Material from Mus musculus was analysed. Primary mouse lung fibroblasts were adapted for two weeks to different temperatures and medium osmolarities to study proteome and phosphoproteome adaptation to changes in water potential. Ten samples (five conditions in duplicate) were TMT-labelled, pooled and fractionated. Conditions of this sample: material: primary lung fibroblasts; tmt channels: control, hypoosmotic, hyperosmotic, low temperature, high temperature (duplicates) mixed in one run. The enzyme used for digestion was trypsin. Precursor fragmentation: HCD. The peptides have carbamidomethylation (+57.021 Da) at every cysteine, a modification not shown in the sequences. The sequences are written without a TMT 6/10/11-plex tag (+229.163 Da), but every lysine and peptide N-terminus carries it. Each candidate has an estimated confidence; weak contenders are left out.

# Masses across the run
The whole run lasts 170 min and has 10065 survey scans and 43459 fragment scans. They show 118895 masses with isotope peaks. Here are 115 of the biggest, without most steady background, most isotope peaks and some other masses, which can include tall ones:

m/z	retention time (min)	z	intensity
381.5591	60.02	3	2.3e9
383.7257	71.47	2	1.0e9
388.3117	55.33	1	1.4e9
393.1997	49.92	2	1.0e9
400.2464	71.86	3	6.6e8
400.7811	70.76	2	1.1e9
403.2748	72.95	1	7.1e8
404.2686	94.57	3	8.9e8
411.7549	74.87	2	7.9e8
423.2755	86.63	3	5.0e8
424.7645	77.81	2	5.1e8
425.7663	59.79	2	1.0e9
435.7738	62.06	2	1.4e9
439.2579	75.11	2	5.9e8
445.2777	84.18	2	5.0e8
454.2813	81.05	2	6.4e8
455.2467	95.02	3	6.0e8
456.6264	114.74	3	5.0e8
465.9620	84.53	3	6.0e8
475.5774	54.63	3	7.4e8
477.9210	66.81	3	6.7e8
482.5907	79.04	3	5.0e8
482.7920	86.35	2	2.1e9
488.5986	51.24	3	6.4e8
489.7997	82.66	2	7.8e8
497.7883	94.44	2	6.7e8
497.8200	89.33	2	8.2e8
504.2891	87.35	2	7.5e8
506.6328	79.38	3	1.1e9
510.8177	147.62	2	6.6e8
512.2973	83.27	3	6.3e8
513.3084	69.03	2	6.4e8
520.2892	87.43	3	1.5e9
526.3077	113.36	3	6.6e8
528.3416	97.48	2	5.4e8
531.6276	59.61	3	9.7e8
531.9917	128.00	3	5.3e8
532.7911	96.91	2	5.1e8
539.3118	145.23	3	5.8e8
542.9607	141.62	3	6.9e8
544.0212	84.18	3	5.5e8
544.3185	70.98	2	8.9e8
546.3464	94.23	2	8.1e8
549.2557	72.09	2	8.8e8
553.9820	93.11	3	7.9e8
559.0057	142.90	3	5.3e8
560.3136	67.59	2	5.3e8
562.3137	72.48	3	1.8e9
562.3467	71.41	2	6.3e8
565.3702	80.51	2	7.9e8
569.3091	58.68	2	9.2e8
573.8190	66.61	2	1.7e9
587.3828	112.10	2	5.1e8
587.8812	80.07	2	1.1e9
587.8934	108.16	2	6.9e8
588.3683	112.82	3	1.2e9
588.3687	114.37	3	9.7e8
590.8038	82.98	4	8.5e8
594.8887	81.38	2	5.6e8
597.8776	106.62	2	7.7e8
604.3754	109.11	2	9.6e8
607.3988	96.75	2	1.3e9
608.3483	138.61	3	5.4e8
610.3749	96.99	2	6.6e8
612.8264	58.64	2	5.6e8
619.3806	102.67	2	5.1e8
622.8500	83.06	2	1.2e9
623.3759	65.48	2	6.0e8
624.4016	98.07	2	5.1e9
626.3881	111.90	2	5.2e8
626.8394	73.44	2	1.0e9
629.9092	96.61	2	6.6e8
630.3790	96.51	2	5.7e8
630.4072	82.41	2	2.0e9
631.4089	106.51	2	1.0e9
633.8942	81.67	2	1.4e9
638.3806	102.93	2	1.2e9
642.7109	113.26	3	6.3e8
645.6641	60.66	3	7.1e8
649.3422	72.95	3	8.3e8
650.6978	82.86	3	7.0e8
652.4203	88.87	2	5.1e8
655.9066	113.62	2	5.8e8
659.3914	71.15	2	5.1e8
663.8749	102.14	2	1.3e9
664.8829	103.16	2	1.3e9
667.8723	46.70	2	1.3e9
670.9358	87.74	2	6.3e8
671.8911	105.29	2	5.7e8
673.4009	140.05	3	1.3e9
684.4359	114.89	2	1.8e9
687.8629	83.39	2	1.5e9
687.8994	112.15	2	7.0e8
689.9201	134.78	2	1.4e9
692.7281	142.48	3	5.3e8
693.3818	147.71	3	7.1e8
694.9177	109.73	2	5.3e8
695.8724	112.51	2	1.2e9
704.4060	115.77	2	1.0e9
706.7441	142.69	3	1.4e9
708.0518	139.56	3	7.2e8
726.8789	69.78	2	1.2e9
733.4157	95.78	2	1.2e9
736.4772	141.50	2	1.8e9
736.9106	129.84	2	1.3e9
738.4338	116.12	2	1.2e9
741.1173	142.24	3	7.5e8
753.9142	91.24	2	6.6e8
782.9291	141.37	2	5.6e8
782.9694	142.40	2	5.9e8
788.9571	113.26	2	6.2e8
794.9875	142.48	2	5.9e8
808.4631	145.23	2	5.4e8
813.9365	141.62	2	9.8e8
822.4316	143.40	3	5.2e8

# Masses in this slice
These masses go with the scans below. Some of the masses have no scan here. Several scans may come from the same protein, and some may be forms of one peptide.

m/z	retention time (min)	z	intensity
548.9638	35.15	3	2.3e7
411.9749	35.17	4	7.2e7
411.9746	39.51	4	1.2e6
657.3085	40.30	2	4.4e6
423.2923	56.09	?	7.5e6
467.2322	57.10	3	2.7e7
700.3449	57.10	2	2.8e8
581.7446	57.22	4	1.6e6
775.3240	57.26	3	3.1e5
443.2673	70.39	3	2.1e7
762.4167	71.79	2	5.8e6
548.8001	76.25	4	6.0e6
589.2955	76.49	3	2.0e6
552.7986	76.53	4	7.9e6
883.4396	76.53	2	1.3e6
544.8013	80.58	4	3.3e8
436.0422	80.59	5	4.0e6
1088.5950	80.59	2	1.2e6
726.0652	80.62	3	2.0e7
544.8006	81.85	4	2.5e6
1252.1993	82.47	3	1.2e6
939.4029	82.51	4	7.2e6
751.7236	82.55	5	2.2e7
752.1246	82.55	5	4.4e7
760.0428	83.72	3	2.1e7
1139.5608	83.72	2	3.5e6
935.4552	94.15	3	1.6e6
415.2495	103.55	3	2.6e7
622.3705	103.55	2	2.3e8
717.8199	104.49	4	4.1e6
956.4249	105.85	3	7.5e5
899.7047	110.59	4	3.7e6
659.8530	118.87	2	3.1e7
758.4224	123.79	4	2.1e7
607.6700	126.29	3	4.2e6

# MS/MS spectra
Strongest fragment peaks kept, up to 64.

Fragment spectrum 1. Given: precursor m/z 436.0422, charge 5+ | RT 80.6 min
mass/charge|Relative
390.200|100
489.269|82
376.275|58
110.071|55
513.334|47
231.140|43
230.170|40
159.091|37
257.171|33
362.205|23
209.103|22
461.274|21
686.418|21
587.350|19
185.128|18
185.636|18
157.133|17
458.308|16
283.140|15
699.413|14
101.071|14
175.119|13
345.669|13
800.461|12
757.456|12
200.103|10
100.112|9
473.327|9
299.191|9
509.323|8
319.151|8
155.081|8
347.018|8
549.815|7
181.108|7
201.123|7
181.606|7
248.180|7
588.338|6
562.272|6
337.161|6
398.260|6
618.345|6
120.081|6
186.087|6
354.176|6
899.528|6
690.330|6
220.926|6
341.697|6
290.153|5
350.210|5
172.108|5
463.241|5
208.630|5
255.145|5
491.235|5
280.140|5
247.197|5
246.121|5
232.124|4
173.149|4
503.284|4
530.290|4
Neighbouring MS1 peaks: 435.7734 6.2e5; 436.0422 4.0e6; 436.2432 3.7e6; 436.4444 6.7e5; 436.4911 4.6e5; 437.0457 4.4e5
Best candidate: CVVPGQAHAQVTWHK
Estimated probability: 99%
What each peak is: {"376.275": "y1", "513.334": "y2", "257.171": "y2²⁺", "699.413": "y3", "350.210": "y3²⁺", "800.461": "y4", "899.528": "y5", "549.815": "y7²⁺", "618.345": "y8²⁺", "530.290": "y12³⁺", "390.200": "b1", "489.269": "b2", "588.338": "b3", "341.697": "y3-NH3²⁺", "362.205": "a1", "461.274": "a2", "155.081": "PG internal", "172.108": "QA-CO internal", "181.108": "AH-CO internal", "186.087": "GQ internal", "200.103": "QA internal", "201.123": "VT internal", "209.103": "AH internal", "280.140": "AHA internal", "283.140": "PGQ internal", "337.161": "QAH internal", "354.176": "PGQA internal", "491.235": "PGQAH internal", "562.272": "PGQAHA internal", "101.071": "imm Q", "110.071": "imm H", "159.091": "imm W", "230.170": "intact tag"}

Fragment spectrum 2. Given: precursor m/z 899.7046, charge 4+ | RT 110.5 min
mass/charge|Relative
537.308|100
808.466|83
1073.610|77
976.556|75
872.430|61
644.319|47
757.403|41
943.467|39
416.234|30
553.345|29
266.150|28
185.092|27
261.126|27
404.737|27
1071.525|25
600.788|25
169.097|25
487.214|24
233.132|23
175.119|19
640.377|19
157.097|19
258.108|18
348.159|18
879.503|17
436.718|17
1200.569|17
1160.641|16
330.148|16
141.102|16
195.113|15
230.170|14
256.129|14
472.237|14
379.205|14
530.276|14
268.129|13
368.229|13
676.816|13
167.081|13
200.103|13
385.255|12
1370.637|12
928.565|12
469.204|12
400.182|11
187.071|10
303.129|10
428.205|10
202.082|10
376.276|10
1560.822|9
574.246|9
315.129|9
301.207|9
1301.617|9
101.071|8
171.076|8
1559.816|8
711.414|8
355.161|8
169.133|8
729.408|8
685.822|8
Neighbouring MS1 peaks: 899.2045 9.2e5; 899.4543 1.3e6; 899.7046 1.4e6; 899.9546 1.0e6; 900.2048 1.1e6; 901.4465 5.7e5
Best candidate: AN(+0.98)NNIDAQETSIM(+15.99)ISVSPSTNSPPAPASPAPIR via the M+2 peak
Estimated probability: 85%
Not ruled out: none of these (15%)
What each peak is: {"175.119": "y1", "385.255": "y3", "553.345": "y5", "640.377": "y6", "711.414": "y7", "808.466": "y8", "404.737": "y8²⁺", "879.503": "y9", "976.556": "y10", "1073.610": "y11", "537.308": "y11²⁺", "1160.641": "y12", "1559.816": "y16", "301.207": "b1", "416.234": "b2", "530.276": "b3", "644.319": "b4", "757.403": "b5", "872.430": "b6", "943.467": "b7", "1071.525": "b8", "1200.569": "b9", "1301.617": "b10", "368.229": "y3-NH3", "1370.637": "b11-H2O", "729.408": "a5", "141.102": "PA-CO internal", "157.097": "SP-CO internal", "167.081": "SP-H2O internal", "169.097": "PA internal", "185.092": "SP internal", "187.071": "DA internal", "195.113": "PP internal", "200.103": "AQ internal", "202.082": "NS internal", "233.132": "IM(+15.99)-CO internal", "256.129": "PAS internal", "258.108": "QE internal", "261.126": "IM(+15.99) internal", "266.150": "PPA internal", "303.129": "STN internal", "315.129": "DAQ internal", "330.148": "SIM(+15.99)-H2O internal", "348.159": "SIM(+15.99) internal", "400.182": "PSTN internal", "487.214": "PSTNS internal", "101.071": "imm Q", "230.170": "intact tag", "1560.822": "y16 iso1"}

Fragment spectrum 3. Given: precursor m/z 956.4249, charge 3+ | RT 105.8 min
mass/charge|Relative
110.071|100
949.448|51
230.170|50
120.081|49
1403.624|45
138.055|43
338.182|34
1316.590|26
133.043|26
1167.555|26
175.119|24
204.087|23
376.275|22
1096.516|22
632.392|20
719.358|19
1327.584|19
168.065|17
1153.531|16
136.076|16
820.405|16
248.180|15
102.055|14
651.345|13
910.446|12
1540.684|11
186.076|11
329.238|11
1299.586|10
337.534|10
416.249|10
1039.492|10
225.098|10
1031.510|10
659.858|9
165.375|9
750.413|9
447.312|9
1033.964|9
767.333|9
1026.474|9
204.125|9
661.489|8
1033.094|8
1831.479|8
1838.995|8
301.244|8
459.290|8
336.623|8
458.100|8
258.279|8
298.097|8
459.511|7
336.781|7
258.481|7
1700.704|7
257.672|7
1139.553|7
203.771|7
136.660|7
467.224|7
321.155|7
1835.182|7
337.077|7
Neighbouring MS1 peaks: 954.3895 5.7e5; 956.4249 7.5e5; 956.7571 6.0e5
Best candidate: VCTETEFACHSYNECVALEYR
Estimated probability: 99%
What each peak is: {"175.119": "y1", "338.182": "y2", "467.224": "y3", "651.345": "y5", "750.413": "y6", "910.446": "y7", "1039.492": "y8", "1153.531": "y9", "1316.590": "y10", "1403.624": "y11", "1540.684": "y12", "1700.704": "y13", "329.238": "b1", "719.358": "b4", "820.405": "b5", "949.448": "b6", "1096.516": "b7", "1167.555": "b8", "1327.584": "b9", "321.155": "y2-NH3", "767.333": "b11-H2O²⁺", "301.244": "a1", "1139.553": "a8", "1299.586": "a9", "225.098": "HS internal", "298.097": "CH internal", "102.055": "imm E", "110.071": "imm H", "120.081": "imm F", "133.043": "imm C(cam)", "136.076": "imm Y", "230.170": "intact tag"}

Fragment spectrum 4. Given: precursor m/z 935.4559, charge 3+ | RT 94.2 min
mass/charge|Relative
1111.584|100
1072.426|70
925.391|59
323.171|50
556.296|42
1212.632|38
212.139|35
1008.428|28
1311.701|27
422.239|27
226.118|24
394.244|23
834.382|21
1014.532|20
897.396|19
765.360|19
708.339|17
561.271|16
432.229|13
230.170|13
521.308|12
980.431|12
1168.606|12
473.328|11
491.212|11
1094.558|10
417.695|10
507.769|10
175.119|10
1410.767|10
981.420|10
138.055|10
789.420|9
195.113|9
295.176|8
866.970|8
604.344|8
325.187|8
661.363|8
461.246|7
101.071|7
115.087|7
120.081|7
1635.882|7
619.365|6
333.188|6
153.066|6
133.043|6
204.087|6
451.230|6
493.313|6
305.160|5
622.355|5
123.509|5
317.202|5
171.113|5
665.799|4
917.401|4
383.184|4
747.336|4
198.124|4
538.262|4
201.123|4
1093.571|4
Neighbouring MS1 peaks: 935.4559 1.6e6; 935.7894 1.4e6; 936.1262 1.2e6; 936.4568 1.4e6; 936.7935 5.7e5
Best candidate: SDEFGCM(+15.99)PPQVVTPPQQSIQASR
Estimated probability: 99%
What each peak is: {"175.119": "y1", "333.188": "y3", "461.246": "y4", "661.363": "y6", "789.420": "y7", "1014.532": "y9", "507.769": "y9²⁺", "1111.584": "y10", "556.296": "y10²⁺", "1212.632": "y11", "1311.701": "y12", "1410.767": "y13", "1635.882": "y15", "866.970": "y16²⁺", "317.202": "b1", "432.229": "b2", "561.271": "b3", "708.339": "b4", "765.360": "b5", "925.391": "b6", "1072.426": "b7", "1093.571": "y10-H2O", "1094.558": "y10-NH3", "1008.428": "b7-CH4SO", "897.396": "a6", "195.113": "PP internal", "198.124": "PQ-CO internal", "201.123": "VT internal", "226.118": "PQ internal", "323.171": "PPQ internal", "325.187": "PQV internal", "422.239": "PPQV internal", "451.230": "PPQQ internal", "521.308": "PPQVV internal", "538.262": "PPQQS internal", "622.355": "PPQVVT internal", "101.071": "imm Q", "120.081": "imm F", "133.043": "imm C(cam)", "230.170": "intact tag"}

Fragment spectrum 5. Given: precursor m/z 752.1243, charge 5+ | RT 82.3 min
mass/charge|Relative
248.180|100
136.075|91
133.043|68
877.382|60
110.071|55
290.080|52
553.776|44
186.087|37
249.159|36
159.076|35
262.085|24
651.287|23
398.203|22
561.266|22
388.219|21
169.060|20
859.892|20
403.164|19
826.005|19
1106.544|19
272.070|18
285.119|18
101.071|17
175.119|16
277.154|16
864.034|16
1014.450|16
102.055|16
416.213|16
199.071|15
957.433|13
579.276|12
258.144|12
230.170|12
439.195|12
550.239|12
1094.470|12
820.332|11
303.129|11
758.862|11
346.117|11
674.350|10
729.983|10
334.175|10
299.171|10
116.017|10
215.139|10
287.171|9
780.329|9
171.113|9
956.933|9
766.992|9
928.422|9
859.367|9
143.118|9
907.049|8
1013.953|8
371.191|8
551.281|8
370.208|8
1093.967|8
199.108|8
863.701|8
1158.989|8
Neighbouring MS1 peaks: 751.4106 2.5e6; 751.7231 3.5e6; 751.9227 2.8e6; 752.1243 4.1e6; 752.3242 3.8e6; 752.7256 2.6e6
Best candidate: TGSGLYLGQCELCECNGHSDLCHPETGACSR via the M+2 peak
Estimated probability: 30%
Not ruled out: TGSGLYLGQCELCECN(+0.98)GHSDLCHPETGACSR via the M+1 peak (25%); none of these (45%)
Deamidation and a 13C precursor both add about 1 Da.
What each peak is, taking the likeliest candidate: {"175.119": "y1", "550.239": "y5", "651.287": "y6", "780.329": "y7", "877.382": "y8", "439.195": "y8²⁺", "859.367": "y8-H2O", "258.144": "SGL internal", "299.171": "LGQ internal", "334.175": "GLY internal", "346.117": "GQC internal", "403.164": "CEL internal", "101.071": "imm Q", "102.055": "imm E", "110.071": "imm H", "133.043": "imm C(cam)", "136.075": "imm Y", "230.170": "intact tag"}

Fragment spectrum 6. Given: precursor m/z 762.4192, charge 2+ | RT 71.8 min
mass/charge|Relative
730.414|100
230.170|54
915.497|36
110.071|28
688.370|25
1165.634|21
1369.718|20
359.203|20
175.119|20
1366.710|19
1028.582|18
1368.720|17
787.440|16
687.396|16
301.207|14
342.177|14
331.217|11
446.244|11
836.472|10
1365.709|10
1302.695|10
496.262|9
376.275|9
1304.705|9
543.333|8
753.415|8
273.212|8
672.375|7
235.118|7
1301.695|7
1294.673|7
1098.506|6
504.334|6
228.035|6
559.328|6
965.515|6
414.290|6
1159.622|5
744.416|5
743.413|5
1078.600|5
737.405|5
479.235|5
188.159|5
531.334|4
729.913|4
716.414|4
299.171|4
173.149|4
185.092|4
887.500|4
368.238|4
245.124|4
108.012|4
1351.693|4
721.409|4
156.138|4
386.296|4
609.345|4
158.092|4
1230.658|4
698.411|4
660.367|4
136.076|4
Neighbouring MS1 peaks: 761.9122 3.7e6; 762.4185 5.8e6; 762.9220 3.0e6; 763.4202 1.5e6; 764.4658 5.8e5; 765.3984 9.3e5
Best candidate: ESLEVQIHPSR
Estimated probability: 99%
What each peak is: {"175.119": "y1", "359.203": "y3", "496.262": "y4", "609.345": "y5", "737.405": "y6", "836.472": "y7", "965.515": "y8", "1078.600": "y9", "446.244": "b2", "559.328": "b3", "688.370": "b4", "787.440": "b5", "915.497": "b6", "1028.582": "b7", "1165.634": "b8", "158.092": "y1-NH3", "245.124": "y2-NH3", "342.177": "y3-NH3", "479.235": "y4-NH3", "331.217": "a1", "531.334": "a3", "887.500": "a6", "753.415": "precursor-H2O²⁺", "185.092": "PS internal", "235.118": "HP internal", "110.071": "imm H", "230.170": "intact tag"}

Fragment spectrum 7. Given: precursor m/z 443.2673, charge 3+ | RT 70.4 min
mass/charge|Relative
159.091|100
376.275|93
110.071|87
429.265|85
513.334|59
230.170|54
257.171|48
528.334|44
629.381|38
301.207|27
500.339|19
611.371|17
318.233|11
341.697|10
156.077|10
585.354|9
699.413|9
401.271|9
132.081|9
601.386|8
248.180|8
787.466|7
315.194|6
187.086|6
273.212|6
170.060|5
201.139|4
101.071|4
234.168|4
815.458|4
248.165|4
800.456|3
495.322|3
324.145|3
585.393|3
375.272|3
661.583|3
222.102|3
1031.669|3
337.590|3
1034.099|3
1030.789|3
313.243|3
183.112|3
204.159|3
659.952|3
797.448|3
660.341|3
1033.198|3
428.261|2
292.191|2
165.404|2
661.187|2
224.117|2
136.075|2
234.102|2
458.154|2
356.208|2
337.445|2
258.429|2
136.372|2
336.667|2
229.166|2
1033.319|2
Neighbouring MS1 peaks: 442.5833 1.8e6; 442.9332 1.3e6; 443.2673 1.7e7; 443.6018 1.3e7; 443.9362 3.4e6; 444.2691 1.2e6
Against scan 1, this peptide measures about 848.39 Da lighter. The peaks in common include that scan's y1, y2, y2²⁺, y3 and y4.
Best candidate: AQVTWHK
Estimated probability: 99%
What each peak is: {"376.275": "y1", "513.334": "y2", "257.171": "y2²⁺", "699.413": "y3", "800.456": "y4", "301.207": "b1", "429.265": "b2", "528.334": "b3", "629.381": "b4", "815.458": "b5", "495.322": "y2-H2O", "341.697": "y3-NH3²⁺", "611.371": "b4-H2O", "797.448": "b5-H2O", "273.212": "a1", "401.271": "a2", "500.339": "a3", "601.386": "a4", "787.466": "a5", "324.145": "WH internal", "101.071": "imm Q", "110.071": "imm H", "159.091": "imm W", "230.170": "intact tag"}

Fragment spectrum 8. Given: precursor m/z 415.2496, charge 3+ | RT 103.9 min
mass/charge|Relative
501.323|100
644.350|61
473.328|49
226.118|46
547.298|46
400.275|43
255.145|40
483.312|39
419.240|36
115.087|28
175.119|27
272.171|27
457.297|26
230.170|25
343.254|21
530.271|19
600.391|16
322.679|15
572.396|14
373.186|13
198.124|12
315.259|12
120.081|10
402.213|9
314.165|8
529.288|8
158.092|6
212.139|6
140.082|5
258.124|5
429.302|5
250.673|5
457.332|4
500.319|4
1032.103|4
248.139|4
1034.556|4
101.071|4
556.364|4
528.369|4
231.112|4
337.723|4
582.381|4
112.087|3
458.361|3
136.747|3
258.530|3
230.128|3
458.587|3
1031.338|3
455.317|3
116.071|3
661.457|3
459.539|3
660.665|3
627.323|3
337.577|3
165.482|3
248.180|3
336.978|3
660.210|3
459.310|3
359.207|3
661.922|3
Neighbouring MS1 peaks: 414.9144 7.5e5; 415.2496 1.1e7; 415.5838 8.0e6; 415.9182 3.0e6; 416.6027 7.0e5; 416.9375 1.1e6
Best candidate: LGTVPQFPR
Estimated probability: 99%
What each peak is: {"175.119": "y1", "272.171": "y2", "419.240": "y3", "547.298": "y4", "644.350": "y5", "322.679": "y5²⁺", "343.254": "b1", "400.275": "b2", "501.323": "b3", "600.391": "b4", "158.092": "y1-NH3", "255.145": "y2-NH3", "402.213": "y3-NH3", "529.288": "y4-H2O", "530.271": "y4-NH3", "627.323": "y5-NH3", "314.165": "y5-NH3²⁺", "483.312": "b3-H2O", "582.381": "b4-H2O", "315.259": "a1", "473.328": "a3", "572.396": "a4", "198.124": "PQ-CO internal", "226.118": "PQ internal", "373.186": "PQF internal", "101.071": "imm Q", "112.087": "imm R-NH3", "120.081": "imm F", "230.170": "intact tag"}

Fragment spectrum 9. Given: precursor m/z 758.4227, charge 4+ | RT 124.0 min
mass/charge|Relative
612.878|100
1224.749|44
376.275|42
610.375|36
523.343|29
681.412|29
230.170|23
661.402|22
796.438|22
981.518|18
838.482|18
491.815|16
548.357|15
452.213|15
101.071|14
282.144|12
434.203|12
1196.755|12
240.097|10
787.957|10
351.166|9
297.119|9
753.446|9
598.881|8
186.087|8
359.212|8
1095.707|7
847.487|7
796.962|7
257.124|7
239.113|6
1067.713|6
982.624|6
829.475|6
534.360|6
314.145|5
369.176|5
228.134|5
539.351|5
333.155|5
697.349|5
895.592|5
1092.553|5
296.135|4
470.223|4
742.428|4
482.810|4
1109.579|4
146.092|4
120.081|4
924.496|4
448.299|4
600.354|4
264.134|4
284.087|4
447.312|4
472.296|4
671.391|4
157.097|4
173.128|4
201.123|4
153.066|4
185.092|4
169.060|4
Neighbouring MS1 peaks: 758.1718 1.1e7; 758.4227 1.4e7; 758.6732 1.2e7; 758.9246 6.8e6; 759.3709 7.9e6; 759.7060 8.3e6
Best candidate: LRSPVISIEPPSSTVQQGQDASFK via the M+1 peak
Estimated probability: 99%
What each peak is: {"376.275": "y1", "523.343": "y2", "610.375": "y3", "681.412": "y4", "796.438": "y5", "924.496": "y6", "981.518": "y7", "1109.579": "y8", "895.592": "b6", "448.299": "b6²⁺", "982.624": "b7", "491.815": "b7²⁺", "1095.707": "b8", "548.357": "b8²⁺", "1224.749": "b9", "612.878": "b9²⁺", "661.402": "b10²⁺", "753.446": "b12²⁺", "796.962": "b13²⁺", "847.487": "b14²⁺", "1092.553": "y8-NH3", "482.810": "b7-H2O²⁺", "539.351": "b8-H2O²⁺", "787.957": "b13-H2O²⁺", "838.482": "b14-H2O²⁺", "1067.713": "a8", "1196.755": "a9", "157.097": "SP-CO internal", "173.128": "IS-CO internal", "185.092": "SP internal", "186.087": "QG internal", "201.123": "IS internal", "228.134": "VQ internal", "257.124": "QQ internal", "264.134": "PPS-H2O internal", "282.144": "PPS internal", "314.145": "QQG internal", "369.176": "PPSS internal", "470.223": "PPSST internal", "101.071": "imm Q", "120.081": "imm F", "230.170": "intact tag"}

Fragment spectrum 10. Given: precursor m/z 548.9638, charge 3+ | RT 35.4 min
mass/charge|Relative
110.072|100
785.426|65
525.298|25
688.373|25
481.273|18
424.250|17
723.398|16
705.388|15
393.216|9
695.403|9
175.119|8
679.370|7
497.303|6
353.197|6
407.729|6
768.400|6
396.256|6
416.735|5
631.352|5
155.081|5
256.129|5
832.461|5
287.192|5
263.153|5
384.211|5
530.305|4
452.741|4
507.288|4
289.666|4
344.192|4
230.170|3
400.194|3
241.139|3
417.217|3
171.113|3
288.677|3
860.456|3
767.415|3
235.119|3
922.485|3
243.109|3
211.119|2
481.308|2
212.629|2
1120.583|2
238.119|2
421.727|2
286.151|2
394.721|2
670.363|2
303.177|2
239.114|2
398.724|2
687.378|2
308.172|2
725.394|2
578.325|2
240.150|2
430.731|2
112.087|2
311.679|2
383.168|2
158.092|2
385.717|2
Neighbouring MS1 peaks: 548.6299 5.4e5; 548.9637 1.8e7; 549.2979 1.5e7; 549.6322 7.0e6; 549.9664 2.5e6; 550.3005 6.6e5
Best candidate: GHTPTHPGTLNQR
Estimated probability: 99%
What each peak is: {"175.119": "y1", "303.177": "y2", "417.217": "y3", "530.305": "y4", "631.352": "y5", "688.373": "y6", "785.426": "y7", "393.216": "y7²⁺", "922.485": "y8", "1120.583": "y10", "287.192": "b1", "424.250": "b2", "212.629": "b2²⁺", "525.298": "b3", "263.153": "b3²⁺", "311.679": "b4²⁺", "723.398": "b5", "860.456": "b6", "430.731": "b6²⁺", "158.092": "y1-NH3", "286.151": "y2-NH3", "400.194": "y3-NH3", "670.363": "y6-H2O", "767.415": "y7-H2O", "768.400": "y7-NH3", "384.211": "y7-H2O²⁺", "452.741": "y8-H2O²⁺", "507.288": "b3-H2O", "705.388": "b5-H2O", "353.197": "b5-H2O²⁺", "421.727": "b6-H2O²⁺", "396.256": "a2", "497.303": "a3", "695.403": "a5", "832.461": "a6", "155.081": "PG internal", "211.119": "HT-CO internal", "235.119": "HP internal", "238.119": "PGT-H2O internal", "239.114": "HT internal", "243.109": "NQ internal", "256.129": "PGT internal", "110.072": "imm H", "112.087": "imm R-NH3", "230.170": "intact tag"}

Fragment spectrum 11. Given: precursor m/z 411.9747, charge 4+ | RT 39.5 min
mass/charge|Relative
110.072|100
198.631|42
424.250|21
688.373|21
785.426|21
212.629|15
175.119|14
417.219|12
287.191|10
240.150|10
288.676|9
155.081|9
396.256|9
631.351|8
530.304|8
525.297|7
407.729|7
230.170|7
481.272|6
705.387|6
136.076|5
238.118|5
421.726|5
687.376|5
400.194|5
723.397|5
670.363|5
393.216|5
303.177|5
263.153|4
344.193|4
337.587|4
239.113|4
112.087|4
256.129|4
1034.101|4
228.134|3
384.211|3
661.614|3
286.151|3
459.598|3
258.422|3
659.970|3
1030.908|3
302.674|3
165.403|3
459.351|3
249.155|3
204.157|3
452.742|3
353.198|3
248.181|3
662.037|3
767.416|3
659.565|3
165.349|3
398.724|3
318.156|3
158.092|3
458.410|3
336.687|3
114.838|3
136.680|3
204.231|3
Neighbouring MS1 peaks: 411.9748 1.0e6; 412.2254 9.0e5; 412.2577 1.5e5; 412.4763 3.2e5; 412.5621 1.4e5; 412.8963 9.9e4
The same neutral mass as scan 10, at another charge, but 4 min later. Shared peaks include that scan's y1, y2, y3, y4, y5, y6, y7 and y7²⁺.
Best candidate: GHTPTHPGTLNQR
Estimated probability: 99%
What each peak is: {"175.119": "y1", "303.177": "y2", "417.219": "y3", "530.304": "y4", "631.351": "y5", "688.373": "y6", "785.426": "y7", "393.216": "y7²⁺", "287.191": "b1", "424.250": "b2", "212.629": "b2²⁺", "525.297": "b3", "263.153": "b3²⁺", "723.397": "b5", "158.092": "y1-NH3", "286.151": "y2-NH3", "400.194": "y3-NH3", "670.363": "y6-H2O", "767.416": "y7-H2O", "384.211": "y7-H2O²⁺", "452.742": "y8-H2O²⁺", "302.674": "b4-H2O²⁺", "705.387": "b5-H2O", "353.198": "b5-H2O²⁺", "421.726": "b6-H2O²⁺", "396.256": "a2", "155.081": "PG internal", "228.134": "LN internal", "238.118": "PGT-H2O internal", "239.113": "HT internal", "256.129": "PGT internal", "110.072": "imm H", "112.087": "imm R-NH3", "230.170": "intact tag"}

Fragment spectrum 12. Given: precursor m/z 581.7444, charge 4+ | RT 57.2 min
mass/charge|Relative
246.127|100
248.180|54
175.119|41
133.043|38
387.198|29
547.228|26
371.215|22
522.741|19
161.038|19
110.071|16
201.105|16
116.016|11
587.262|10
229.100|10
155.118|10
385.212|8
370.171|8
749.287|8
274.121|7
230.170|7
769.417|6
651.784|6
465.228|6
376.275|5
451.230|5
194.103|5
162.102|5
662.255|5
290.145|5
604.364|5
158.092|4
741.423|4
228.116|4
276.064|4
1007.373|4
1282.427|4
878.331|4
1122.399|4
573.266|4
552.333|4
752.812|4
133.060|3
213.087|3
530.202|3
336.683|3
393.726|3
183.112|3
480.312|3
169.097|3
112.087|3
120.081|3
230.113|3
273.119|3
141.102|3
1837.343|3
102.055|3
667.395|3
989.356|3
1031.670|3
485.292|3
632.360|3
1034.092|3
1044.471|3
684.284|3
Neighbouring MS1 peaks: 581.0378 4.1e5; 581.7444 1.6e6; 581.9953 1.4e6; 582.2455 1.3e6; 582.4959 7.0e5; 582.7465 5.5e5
Best candidate: CIPASFHCDEESDCPDR
Estimated probability: 99%
What each peak is: {"175.119": "y1", "290.145": "y2", "387.198": "y3", "194.103": "y3²⁺", "547.228": "y4", "274.121": "y4²⁺", "662.255": "y5", "749.287": "y6", "878.331": "y7", "1007.373": "y8", "1122.399": "y9", "1282.427": "y10", "158.092": "y1-NH3", "273.119": "y2-NH3", "370.171": "y3-NH3", "530.202": "y4-NH3", "989.356": "y8-H2O", "102.055": "imm E", "110.071": "imm H", "112.087": "imm R-NH3", "120.081": "imm F", "133.043": "imm C(cam)", "230.170": "intact tag"}

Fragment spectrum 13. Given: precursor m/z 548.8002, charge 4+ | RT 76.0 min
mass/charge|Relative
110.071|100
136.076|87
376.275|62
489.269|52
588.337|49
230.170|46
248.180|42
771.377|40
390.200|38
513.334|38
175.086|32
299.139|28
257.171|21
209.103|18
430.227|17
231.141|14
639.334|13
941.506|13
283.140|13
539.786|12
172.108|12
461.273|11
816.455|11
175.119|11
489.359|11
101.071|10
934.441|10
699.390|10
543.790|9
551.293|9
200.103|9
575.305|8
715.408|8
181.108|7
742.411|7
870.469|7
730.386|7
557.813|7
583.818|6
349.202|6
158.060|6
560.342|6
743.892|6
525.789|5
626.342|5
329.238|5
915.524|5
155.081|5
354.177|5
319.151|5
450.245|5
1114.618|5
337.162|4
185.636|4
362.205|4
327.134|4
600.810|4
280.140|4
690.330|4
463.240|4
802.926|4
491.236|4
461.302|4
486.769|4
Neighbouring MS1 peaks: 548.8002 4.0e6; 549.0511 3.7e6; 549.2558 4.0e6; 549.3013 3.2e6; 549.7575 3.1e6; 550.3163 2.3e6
Against scan 1, this peptide measures about 16.00 Da heavier. The peaks in common include that scan's b1, b2, b3, y1, y2 and y2²⁺. Moved by the same mass, divided by the ion's charge: scan 1's y3 to 715.408, y4 to 816.455, y5 to 915.524, y7²⁺ to 557.813, y8²⁺ to 626.342.
Best candidate: CVVPGQAHAQVTW(+15.99)HK
Estimated probability: 90%
What each peak is: {"376.275": "y1", "513.334": "y2", "257.171": "y2²⁺", "715.408": "y3", "816.455": "y4", "915.524": "y5", "1114.618": "y7", "557.813": "y7²⁺", "626.342": "y8²⁺", "802.926": "y12²⁺", "390.200": "b1", "489.269": "b2", "588.337": "b3", "742.411": "b5", "870.469": "b6", "941.506": "b7", "539.786": "b8²⁺", "575.305": "b9²⁺", "639.334": "b10²⁺", "730.386": "b12-H2O²⁺", "362.205": "a1", "461.273": "a2", "560.342": "a3", "155.081": "PG internal", "172.108": "QA-CO internal", "181.108": "AH-CO internal", "200.103": "QA internal", "209.103": "AH internal", "280.140": "AHA internal", "283.140": "PGQ internal", "337.162": "QAH internal", "354.177": "PGQA internal", "491.236": "PGQAH internal", "101.071": "imm Q", "110.071": "imm H", "230.170": "intact tag"}

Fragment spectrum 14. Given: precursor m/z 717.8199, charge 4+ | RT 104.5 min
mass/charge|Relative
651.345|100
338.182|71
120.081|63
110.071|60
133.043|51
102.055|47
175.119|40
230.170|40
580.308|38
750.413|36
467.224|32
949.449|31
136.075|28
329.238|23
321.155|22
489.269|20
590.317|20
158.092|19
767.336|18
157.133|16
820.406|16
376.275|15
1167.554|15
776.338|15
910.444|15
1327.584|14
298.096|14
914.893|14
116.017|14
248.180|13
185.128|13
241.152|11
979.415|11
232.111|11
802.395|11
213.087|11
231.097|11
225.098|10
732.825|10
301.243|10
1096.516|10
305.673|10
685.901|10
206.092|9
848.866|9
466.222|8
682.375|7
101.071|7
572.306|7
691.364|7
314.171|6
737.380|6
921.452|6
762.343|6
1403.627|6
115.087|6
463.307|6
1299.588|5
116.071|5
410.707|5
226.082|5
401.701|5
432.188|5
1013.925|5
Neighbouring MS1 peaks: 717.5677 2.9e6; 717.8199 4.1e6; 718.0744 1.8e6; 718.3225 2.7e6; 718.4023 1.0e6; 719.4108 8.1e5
Best candidate: VCTETEFACHSYNECVALEYR via the M+1 peak
Estimated probability: 98%
What each peak is: {"175.119": "y1", "338.182": "y2", "467.224": "y3", "580.308": "y4", "651.345": "y5", "750.413": "y6", "910.444": "y7", "1403.627": "y11", "329.238": "b1", "489.269": "b2", "590.317": "b3", "820.406": "b5", "949.449": "b6", "1096.516": "b7", "1167.554": "b8", "1327.584": "b9", "732.825": "b10²⁺", "776.338": "b11²⁺", "914.893": "b13²⁺", "979.415": "b14²⁺", "158.092": "y1-NH3", "321.155": "y2-NH3", "572.306": "b3-H2O", "802.395": "b5-H2O", "767.336": "b11-H2O²⁺", "848.866": "b12-H2O²⁺", "301.243": "a1", "921.452": "a6", "1299.588": "a9", "157.133": "AL-CO internal", "185.128": "AL internal", "213.087": "TE-H2O internal", "225.098": "HS internal", "231.097": "TE internal", "298.096": "CH internal", "314.171": "ALE internal", "102.055": "imm E", "110.071": "imm H", "120.081": "imm F", "133.043": "imm C(cam)", "136.075": "imm Y", "230.170": "intact tag"}

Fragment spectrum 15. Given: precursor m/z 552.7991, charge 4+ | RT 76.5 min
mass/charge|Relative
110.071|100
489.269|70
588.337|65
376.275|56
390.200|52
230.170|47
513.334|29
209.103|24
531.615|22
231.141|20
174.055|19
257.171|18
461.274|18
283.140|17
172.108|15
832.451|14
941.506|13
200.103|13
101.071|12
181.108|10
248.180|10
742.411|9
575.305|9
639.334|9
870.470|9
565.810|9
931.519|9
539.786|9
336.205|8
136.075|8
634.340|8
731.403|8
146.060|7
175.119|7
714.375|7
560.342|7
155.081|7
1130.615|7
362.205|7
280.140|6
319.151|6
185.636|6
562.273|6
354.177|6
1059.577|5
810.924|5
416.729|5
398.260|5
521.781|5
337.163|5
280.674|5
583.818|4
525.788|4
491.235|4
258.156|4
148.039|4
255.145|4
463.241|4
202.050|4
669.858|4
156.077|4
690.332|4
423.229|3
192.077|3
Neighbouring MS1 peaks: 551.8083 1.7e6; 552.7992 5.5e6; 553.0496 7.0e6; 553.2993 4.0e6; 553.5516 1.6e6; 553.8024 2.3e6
Against scan 1, this peptide measures about 31.99 Da heavier. Recurring here: that scan's b1, b2, b3, y1, y2 and y2²⁺. Moved by the same mass, divided by the ion's charge: that scan's y3 to 731.403, y4 to 832.451, y5 to 931.519, y7²⁺ to 565.810, y8²⁺ to 634.340.
Best candidate: CVVPGQAHAQVTW(+31.99)HK
Estimated probability: 90%
What each peak is: {"376.275": "y1", "513.334": "y2", "257.171": "y2²⁺", "731.403": "y3", "832.451": "y4", "416.729": "y4²⁺", "931.519": "y5", "1059.577": "y6", "1130.615": "y7", "565.810": "y7²⁺", "634.340": "y8²⁺", "423.229": "y8³⁺", "669.858": "y9²⁺", "810.924": "y12²⁺", "390.200": "b1", "489.269": "b2", "588.337": "b3", "742.411": "b5", "870.470": "b6", "941.506": "b7", "539.786": "b8²⁺", "575.305": "b9²⁺", "639.334": "b10²⁺", "714.375": "y3-NH3", "521.781": "y6-NH3²⁺", "362.205": "a1", "461.274": "a2", "560.342": "a3", "155.081": "PG internal", "172.108": "QA-CO internal", "181.108": "AH-CO internal", "200.103": "QA internal", "209.103": "AH internal", "280.140": "AHA internal", "283.140": "PGQ internal", "337.163": "QAH internal", "354.177": "PGQA internal", "491.235": "PGQAH internal", "562.273": "PGQAHA internal", "101.071": "imm Q", "110.071": "imm H", "230.170": "intact tag"}

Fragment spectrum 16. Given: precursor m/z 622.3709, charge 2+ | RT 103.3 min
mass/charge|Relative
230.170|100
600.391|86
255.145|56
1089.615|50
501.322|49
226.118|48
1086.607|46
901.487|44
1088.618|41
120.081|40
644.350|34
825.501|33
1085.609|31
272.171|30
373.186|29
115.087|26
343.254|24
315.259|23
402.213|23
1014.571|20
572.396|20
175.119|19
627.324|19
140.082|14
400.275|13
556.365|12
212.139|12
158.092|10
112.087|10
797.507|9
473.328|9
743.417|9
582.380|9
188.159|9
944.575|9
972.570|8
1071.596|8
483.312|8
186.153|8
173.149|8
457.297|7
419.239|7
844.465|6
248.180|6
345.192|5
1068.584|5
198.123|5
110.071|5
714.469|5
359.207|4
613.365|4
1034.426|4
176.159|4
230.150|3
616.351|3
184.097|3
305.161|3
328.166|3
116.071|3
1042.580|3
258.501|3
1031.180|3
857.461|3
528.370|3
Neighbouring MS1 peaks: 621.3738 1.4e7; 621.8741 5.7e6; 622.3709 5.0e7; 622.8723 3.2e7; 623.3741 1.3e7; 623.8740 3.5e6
The same neutral mass as scan 8, in a different charge state. Recurring here: scan 8's b1, b2, b3, b4, y1, y2, y3 and y5.
Best candidate: LGTVPQFPR
Estimated probability: 99%
What each peak is: {"175.119": "y1", "272.171": "y2", "419.239": "y3", "644.350": "y5", "743.417": "y6", "844.465": "y7", "901.487": "y8", "343.254": "b1", "400.275": "b2", "501.322": "b3", "600.391": "b4", "825.501": "b6", "972.570": "b7", "158.092": "y1-NH3", "255.145": "y2-NH3", "402.213": "y3-NH3", "627.324": "y5-NH3", "483.312": "b3-H2O", "582.380": "b4-H2O", "315.259": "a1", "473.328": "a3", "572.396": "a4", "797.507": "a6", "944.575": "a7", "613.365": "precursor-H2O²⁺", "198.123": "PQ-CO internal", "226.118": "PQ internal", "373.186": "PQF internal", "112.087": "imm R-NH3", "120.081": "imm F", "230.170": "intact tag"}

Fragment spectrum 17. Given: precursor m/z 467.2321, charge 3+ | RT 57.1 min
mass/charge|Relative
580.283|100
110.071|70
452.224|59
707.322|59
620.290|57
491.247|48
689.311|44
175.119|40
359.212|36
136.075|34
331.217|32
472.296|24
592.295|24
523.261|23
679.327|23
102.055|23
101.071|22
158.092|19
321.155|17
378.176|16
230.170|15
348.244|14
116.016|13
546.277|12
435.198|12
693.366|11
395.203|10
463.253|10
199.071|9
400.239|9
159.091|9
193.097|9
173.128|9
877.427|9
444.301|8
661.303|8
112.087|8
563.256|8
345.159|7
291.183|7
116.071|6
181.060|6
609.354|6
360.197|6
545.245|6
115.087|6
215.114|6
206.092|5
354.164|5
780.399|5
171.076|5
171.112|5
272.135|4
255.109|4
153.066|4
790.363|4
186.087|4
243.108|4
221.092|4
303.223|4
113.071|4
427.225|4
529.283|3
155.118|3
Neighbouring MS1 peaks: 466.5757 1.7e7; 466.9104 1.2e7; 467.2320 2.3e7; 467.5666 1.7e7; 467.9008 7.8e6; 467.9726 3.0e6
Best candidate: TCESLGAGGYR
Estimated probability: 99%
What each peak is: {"175.119": "y1", "395.203": "y3", "452.224": "y4", "523.261": "y5", "580.283": "y6", "693.366": "y7", "780.399": "y8", "331.217": "b1", "491.247": "b2", "620.290": "b3", "707.322": "b4", "877.427": "b6", "158.092": "y1-NH3", "321.155": "y2-NH3", "378.176": "y3-NH3", "435.198": "y4-NH3", "563.256": "y6-NH3", "689.311": "b4-H2O", "303.223": "a1", "463.253": "a2", "592.295": "a3", "679.327": "a4", "171.112": "LG internal", "186.087": "GAG internal", "193.097": "GY-CO internal", "221.092": "GY internal", "243.108": "GAGG internal", "102.055": "imm E", "112.087": "imm R-NH3", "136.075": "imm Y", "230.170": "intact tag"}
Apparently also in the isolation window: EIHQDWANR/3 at m/z 466.58, with y3 360.197, b2 472.296, y4 546.277, b3 609.354, y5 661.303

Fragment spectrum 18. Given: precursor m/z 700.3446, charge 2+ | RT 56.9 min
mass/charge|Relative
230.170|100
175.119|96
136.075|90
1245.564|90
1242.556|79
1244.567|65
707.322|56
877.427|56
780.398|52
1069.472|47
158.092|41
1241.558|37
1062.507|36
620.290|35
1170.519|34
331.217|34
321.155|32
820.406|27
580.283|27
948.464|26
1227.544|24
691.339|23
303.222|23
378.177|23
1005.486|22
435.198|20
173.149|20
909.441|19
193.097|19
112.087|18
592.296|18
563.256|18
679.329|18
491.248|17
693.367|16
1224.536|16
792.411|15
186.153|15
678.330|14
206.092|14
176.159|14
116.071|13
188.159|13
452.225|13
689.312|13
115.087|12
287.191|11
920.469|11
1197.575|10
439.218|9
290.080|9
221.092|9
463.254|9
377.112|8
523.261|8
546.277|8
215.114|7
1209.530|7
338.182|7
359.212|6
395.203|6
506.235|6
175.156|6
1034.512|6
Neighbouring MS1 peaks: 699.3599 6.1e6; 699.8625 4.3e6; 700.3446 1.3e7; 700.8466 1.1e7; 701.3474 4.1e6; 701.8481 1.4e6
The same neutral mass as scan 17, in a different charge state and at about the same time. Shared peaks include scan 17's b6, y1, y3, y4, y5, y6, y7 and y8.
Best candidate: TCESLGAGGYR
Estimated probability: 99%
What each peak is: {"175.119": "y1", "338.182": "y2", "395.203": "y3", "452.225": "y4", "523.261": "y5", "580.283": "y6", "693.367": "y7", "780.398": "y8", "909.441": "y9", "1069.472": "y10", "331.217": "b1", "491.248": "b2", "620.290": "b3", "707.322": "b4", "820.406": "b5", "877.427": "b6", "948.464": "b7", "1005.486": "b8", "1062.507": "b9", "158.092": "y1-NH3", "321.155": "y2-NH3", "378.177": "y3-NH3", "435.198": "y4-NH3", "506.235": "y5-NH3", "563.256": "y6-NH3", "689.312": "b4-H2O", "303.222": "a1", "463.254": "a2", "592.296": "a3", "679.329": "a4", "792.411": "a5", "920.469": "a7", "1034.512": "a9", "691.339": "precursor-H2O²⁺", "193.097": "GY-CO internal", "221.092": "GY internal", "290.080": "CE internal", "377.112": "CES internal", "112.087": "imm R-NH3", "136.075": "imm Y", "230.170": "intact tag"}

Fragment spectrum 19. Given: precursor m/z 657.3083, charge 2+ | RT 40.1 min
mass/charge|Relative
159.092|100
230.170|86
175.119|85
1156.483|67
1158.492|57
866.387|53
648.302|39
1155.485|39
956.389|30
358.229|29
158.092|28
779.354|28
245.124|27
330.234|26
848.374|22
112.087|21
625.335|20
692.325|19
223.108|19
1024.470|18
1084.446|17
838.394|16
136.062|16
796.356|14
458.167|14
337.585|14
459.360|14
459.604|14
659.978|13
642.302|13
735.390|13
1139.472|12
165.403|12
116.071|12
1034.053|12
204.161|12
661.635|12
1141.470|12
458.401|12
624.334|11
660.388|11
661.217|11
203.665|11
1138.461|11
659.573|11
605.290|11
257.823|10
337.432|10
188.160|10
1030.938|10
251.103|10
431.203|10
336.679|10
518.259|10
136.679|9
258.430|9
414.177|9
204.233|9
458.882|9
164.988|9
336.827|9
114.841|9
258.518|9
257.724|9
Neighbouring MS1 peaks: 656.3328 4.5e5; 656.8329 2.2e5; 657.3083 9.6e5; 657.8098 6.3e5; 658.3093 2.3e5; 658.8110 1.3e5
Best candidate: QCSSSSWSR
Estimated probability: 99%
What each peak is: {"175.119": "y1", "796.356": "y7", "956.389": "y8", "358.229": "b1", "518.259": "b2", "605.290": "b3", "692.325": "b4", "779.354": "b5", "866.387": "b6", "158.092": "y1-NH3", "245.124": "y2-NH3", "431.203": "y3-NH3", "848.374": "b6-H2O", "330.234": "a1", "838.394": "a6", "648.302": "precursor-H2O²⁺", "112.087": "imm R-NH3", "159.092": "imm W", "230.170": "intact tag"}

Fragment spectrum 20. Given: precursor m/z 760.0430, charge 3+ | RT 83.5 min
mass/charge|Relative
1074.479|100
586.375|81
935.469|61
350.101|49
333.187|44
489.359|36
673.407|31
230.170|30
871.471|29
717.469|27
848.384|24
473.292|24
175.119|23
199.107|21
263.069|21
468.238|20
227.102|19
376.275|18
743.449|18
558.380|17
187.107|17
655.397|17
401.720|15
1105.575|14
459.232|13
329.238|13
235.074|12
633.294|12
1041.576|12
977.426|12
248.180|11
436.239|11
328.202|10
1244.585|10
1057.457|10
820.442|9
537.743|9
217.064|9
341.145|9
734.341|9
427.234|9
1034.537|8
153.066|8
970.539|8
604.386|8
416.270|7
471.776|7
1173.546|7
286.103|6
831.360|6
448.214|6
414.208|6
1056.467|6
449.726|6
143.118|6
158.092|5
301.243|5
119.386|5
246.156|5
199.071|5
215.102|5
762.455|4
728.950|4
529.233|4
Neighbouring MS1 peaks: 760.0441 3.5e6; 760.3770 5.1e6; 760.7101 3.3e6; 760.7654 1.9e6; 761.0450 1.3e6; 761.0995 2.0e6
Best candidate: VSGISM(+15.99)DVAVPENTGQDSAR
Estimated probability: 99%
What each peak is: {"175.119": "y1", "246.156": "y2", "333.187": "y3", "448.214": "y4", "633.294": "y6", "734.341": "y7", "848.384": "y8", "977.426": "y9", "1074.479": "y10", "537.743": "y10²⁺", "1173.546": "y11", "1244.585": "y12", "329.238": "b1", "416.270": "b2", "473.292": "b3", "586.375": "b4", "673.407": "b5", "820.442": "b6", "935.469": "b7", "1034.537": "b8", "1105.575": "b9", "158.092": "y1-NH3", "831.360": "y8-NH3", "1056.467": "y10-H2O", "1057.457": "y10-NH3", "529.233": "y10-NH3²⁺", "655.397": "b5-H2O", "871.471": "b7-CH4SO", "970.539": "b8-CH4SO", "1041.576": "b9-CH4SO", "301.243": "a1", "558.380": "a4", "187.107": "DV-CO internal", "199.107": "PE-CO internal", "215.102": "DV internal", "217.064": "SM(+15.99)-H2O internal", "227.102": "PE internal", "235.074": "SM(+15.99) internal", "263.069": "M(+15.99)D internal", "341.145": "PEN internal", "350.101": "SM(+15.99)D internal", "230.170": "intact tag"}

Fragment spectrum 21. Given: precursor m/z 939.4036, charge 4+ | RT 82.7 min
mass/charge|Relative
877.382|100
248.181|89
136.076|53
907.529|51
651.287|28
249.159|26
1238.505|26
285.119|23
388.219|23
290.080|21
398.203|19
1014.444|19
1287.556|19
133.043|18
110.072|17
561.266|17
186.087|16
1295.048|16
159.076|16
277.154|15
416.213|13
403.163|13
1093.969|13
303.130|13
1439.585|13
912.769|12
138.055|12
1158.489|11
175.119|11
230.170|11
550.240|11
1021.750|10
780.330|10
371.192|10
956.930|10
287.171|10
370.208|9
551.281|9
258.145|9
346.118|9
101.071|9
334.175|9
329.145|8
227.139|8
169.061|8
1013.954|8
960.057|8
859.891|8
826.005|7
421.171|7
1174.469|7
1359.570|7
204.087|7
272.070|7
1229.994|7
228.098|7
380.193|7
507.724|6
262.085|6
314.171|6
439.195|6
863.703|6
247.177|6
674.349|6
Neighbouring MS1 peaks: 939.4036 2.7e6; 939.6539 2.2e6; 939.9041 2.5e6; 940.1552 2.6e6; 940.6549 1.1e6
Best candidate: TGSGLYLGQCELCECNGHSDLCHPETGACSR
Estimated probability: 90%
What each peak is: {"175.119": "y1", "550.240": "y5", "651.287": "y6", "780.330": "y7", "877.382": "y8", "439.195": "y8²⁺", "1014.444": "y9", "507.724": "y9²⁺", "1174.469": "y10", "1287.556": "y11", "258.145": "SGL internal", "334.175": "GLY internal", "346.118": "GQC internal", "403.163": "CEL internal", "101.071": "imm Q", "110.072": "imm H", "133.043": "imm C(cam)", "136.076": "imm Y", "230.170": "intact tag"}

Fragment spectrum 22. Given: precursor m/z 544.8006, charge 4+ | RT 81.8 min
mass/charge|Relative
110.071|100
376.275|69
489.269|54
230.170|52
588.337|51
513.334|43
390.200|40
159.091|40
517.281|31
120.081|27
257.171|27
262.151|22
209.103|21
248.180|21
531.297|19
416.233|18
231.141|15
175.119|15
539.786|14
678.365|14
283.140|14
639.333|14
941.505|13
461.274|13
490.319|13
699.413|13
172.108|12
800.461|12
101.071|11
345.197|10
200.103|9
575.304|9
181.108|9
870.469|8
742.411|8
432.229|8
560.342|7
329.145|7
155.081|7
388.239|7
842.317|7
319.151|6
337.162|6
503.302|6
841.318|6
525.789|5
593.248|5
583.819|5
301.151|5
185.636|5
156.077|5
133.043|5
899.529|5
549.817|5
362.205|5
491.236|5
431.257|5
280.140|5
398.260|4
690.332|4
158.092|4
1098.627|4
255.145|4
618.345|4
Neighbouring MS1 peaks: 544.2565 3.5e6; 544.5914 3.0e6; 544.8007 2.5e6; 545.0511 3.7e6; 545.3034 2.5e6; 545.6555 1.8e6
The same neutral mass as scan 1, in a different charge state. Shared peaks include scan 1's y1, y2, y2²⁺, y3, y4, y5, y7²⁺ and y8²⁺.
Best candidate: CVVPGQAHAQVTWHK
Estimated probability: 99%
What each peak is: {"376.275": "y1", "513.334": "y2", "257.171": "y2²⁺", "699.413": "y3", "800.461": "y4", "899.529": "y5", "1098.627": "y7", "549.817": "y7²⁺", "618.345": "y8²⁺", "390.200": "b1", "489.269": "b2", "588.337": "b3", "742.411": "b5", "870.469": "b6", "941.505": "b7", "539.786": "b8²⁺", "575.304": "b9²⁺", "639.333": "b10²⁺", "362.205": "a1", "461.274": "a2", "560.342": "a3", "155.081": "PG internal", "172.108": "QA-CO internal", "181.108": "AH-CO internal", "200.103": "QA internal", "209.103": "AH internal", "280.140": "AHA internal", "283.140": "PGQ internal", "337.162": "QAH internal", "491.236": "PGQAH internal", "101.071": "imm Q", "110.071": "imm H", "133.043": "imm C(cam)", "159.091": "imm W", "230.170": "intact tag"}

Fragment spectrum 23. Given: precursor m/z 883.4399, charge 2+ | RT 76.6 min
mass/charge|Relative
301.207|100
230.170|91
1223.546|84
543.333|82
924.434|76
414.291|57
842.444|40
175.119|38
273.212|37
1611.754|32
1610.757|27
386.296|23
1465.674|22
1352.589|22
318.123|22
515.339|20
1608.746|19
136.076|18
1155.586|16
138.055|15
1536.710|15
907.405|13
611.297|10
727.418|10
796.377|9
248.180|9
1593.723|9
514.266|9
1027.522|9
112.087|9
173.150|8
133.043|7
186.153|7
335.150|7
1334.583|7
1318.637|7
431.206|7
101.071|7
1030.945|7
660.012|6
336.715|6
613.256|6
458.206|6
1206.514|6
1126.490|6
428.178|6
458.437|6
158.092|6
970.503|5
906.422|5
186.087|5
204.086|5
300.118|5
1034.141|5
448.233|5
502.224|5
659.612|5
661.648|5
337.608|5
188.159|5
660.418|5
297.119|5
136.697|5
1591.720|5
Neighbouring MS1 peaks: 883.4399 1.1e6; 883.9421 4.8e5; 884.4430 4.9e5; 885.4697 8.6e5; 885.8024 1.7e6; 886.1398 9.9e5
Best candidate: AIEPSDQGQYLCR
Estimated probability: 99%
What each peak is: {"175.119": "y1", "335.150": "y2", "448.233": "y3", "611.297": "y4", "796.377": "y6", "924.434": "y7", "1126.490": "y9", "1223.546": "y10", "1352.589": "y11", "1465.674": "y12", "301.207": "b1", "414.291": "b2", "543.333": "b3", "727.418": "b5", "842.444": "b6", "970.503": "b7", "1027.522": "b8", "1155.586": "b9", "1318.637": "b10", "158.092": "y1-NH3", "318.123": "y2-NH3", "431.206": "y3-NH3", "907.405": "y7-NH3", "1206.514": "y10-NH3", "1334.583": "y11-H2O", "273.212": "a1", "386.296": "a2", "515.339": "a3", "186.087": "QG internal", "300.118": "PSD internal", "428.178": "PSDQ internal", "613.256": "PSDQGQ internal", "101.071": "imm Q", "112.087": "imm R-NH3", "133.043": "imm C(cam)", "136.076": "imm Y", "230.170": "intact tag"}

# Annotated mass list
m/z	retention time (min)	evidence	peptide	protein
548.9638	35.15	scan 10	GHTPTHPGTLNQR	Hspg2
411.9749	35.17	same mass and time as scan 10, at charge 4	GHTPTHPGTLNQR	Hspg2
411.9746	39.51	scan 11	GHTPTHPGTLNQR	Hspg2
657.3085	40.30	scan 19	QCSSSSWSR	Hspg2
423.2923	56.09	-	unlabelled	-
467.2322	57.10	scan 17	TCESLGAGGYR	Hspg2
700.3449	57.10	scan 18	TCESLGAGGYR	Hspg2
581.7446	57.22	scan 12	CIPASFHCDEESDCPDR	Hspg2
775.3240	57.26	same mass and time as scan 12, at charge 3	CIPASFHCDEESDCPDR	Hspg2
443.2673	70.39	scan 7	AQVTWHK	Hspg2
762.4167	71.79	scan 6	ESLEVQIHPSR	Hspg2
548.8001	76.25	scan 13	CVVPGQAHAQVTW(+15.99)HK	Hspg2
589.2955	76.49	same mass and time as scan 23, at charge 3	AIEPSDQGQYLCR	Hspg2
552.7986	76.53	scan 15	CVVPGQAHAQVTW(+31.99)HK	Hspg2
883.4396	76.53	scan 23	AIEPSDQGQYLCR	Hspg2
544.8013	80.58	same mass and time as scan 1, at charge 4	CVVPGQAHAQVTWHK	Hspg2
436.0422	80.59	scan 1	CVVPGQAHAQVTWHK	Hspg2
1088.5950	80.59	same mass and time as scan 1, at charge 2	CVVPGQAHAQVTWHK	Hspg2
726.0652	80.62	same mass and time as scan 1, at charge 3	CVVPGQAHAQVTWHK	Hspg2
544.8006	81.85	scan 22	CVVPGQAHAQVTWHK	Hspg2
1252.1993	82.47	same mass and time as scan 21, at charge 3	TGSGLYLGQCELCECNGHSDLCHPETGACSR	Hspg2
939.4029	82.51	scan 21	TGSGLYLGQCELCECNGHSDLCHPETGACSR	Hspg2
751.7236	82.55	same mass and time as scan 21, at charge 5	TGSGLYLGQCELCECNGHSDLCHPETGACSR	Hspg2
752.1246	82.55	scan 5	TGSGLYLGQCELCECNGHSDLCHPETGACSR via the M+2 peak (only a guess)	Hspg2, if the peptide is right
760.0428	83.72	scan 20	VSGISM(+15.99)DVAVPENTGQDSAR	a variant or close relative of Hspg2
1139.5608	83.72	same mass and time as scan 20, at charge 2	VSGISM(+15.99)DVAVPENTGQDSAR	a variant or close relative of Hspg2
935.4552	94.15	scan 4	SDEFGCM(+15.99)PPQVVTPPQQSIQASR	Hspg2
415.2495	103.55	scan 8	LGTVPQFPR	Hspg2
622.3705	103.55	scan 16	LGTVPQFPR	Hspg2
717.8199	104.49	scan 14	VCTETEFACHSYNECVALEYR via the M+1 peak	Hspg2
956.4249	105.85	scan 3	VCTETEFACHSYNECVALEYR	Hspg2
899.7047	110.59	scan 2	AN(+0.98)NNIDAQETSIM(+15.99)ISVSPSTNSPPAPASPAPIR via the M+2 peak	Hspg2
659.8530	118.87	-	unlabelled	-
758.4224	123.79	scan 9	LRSPVISIEPPSSTVQQGQDASFK via the M+1 peak	Hspg2
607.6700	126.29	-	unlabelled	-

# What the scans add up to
- Scans 1, 2, 3, 4, 6, 7, 8, 9, 10, 11, 12, 13, 14, 15, 16, 17, 18, 19, 20, 21, 22 and 23: 15 peptides of Basement membrane-specific heparan sulfate proteoglycan core protein (Hspg2, Q05793) or of its close relatives. Scan 5 may belong here too.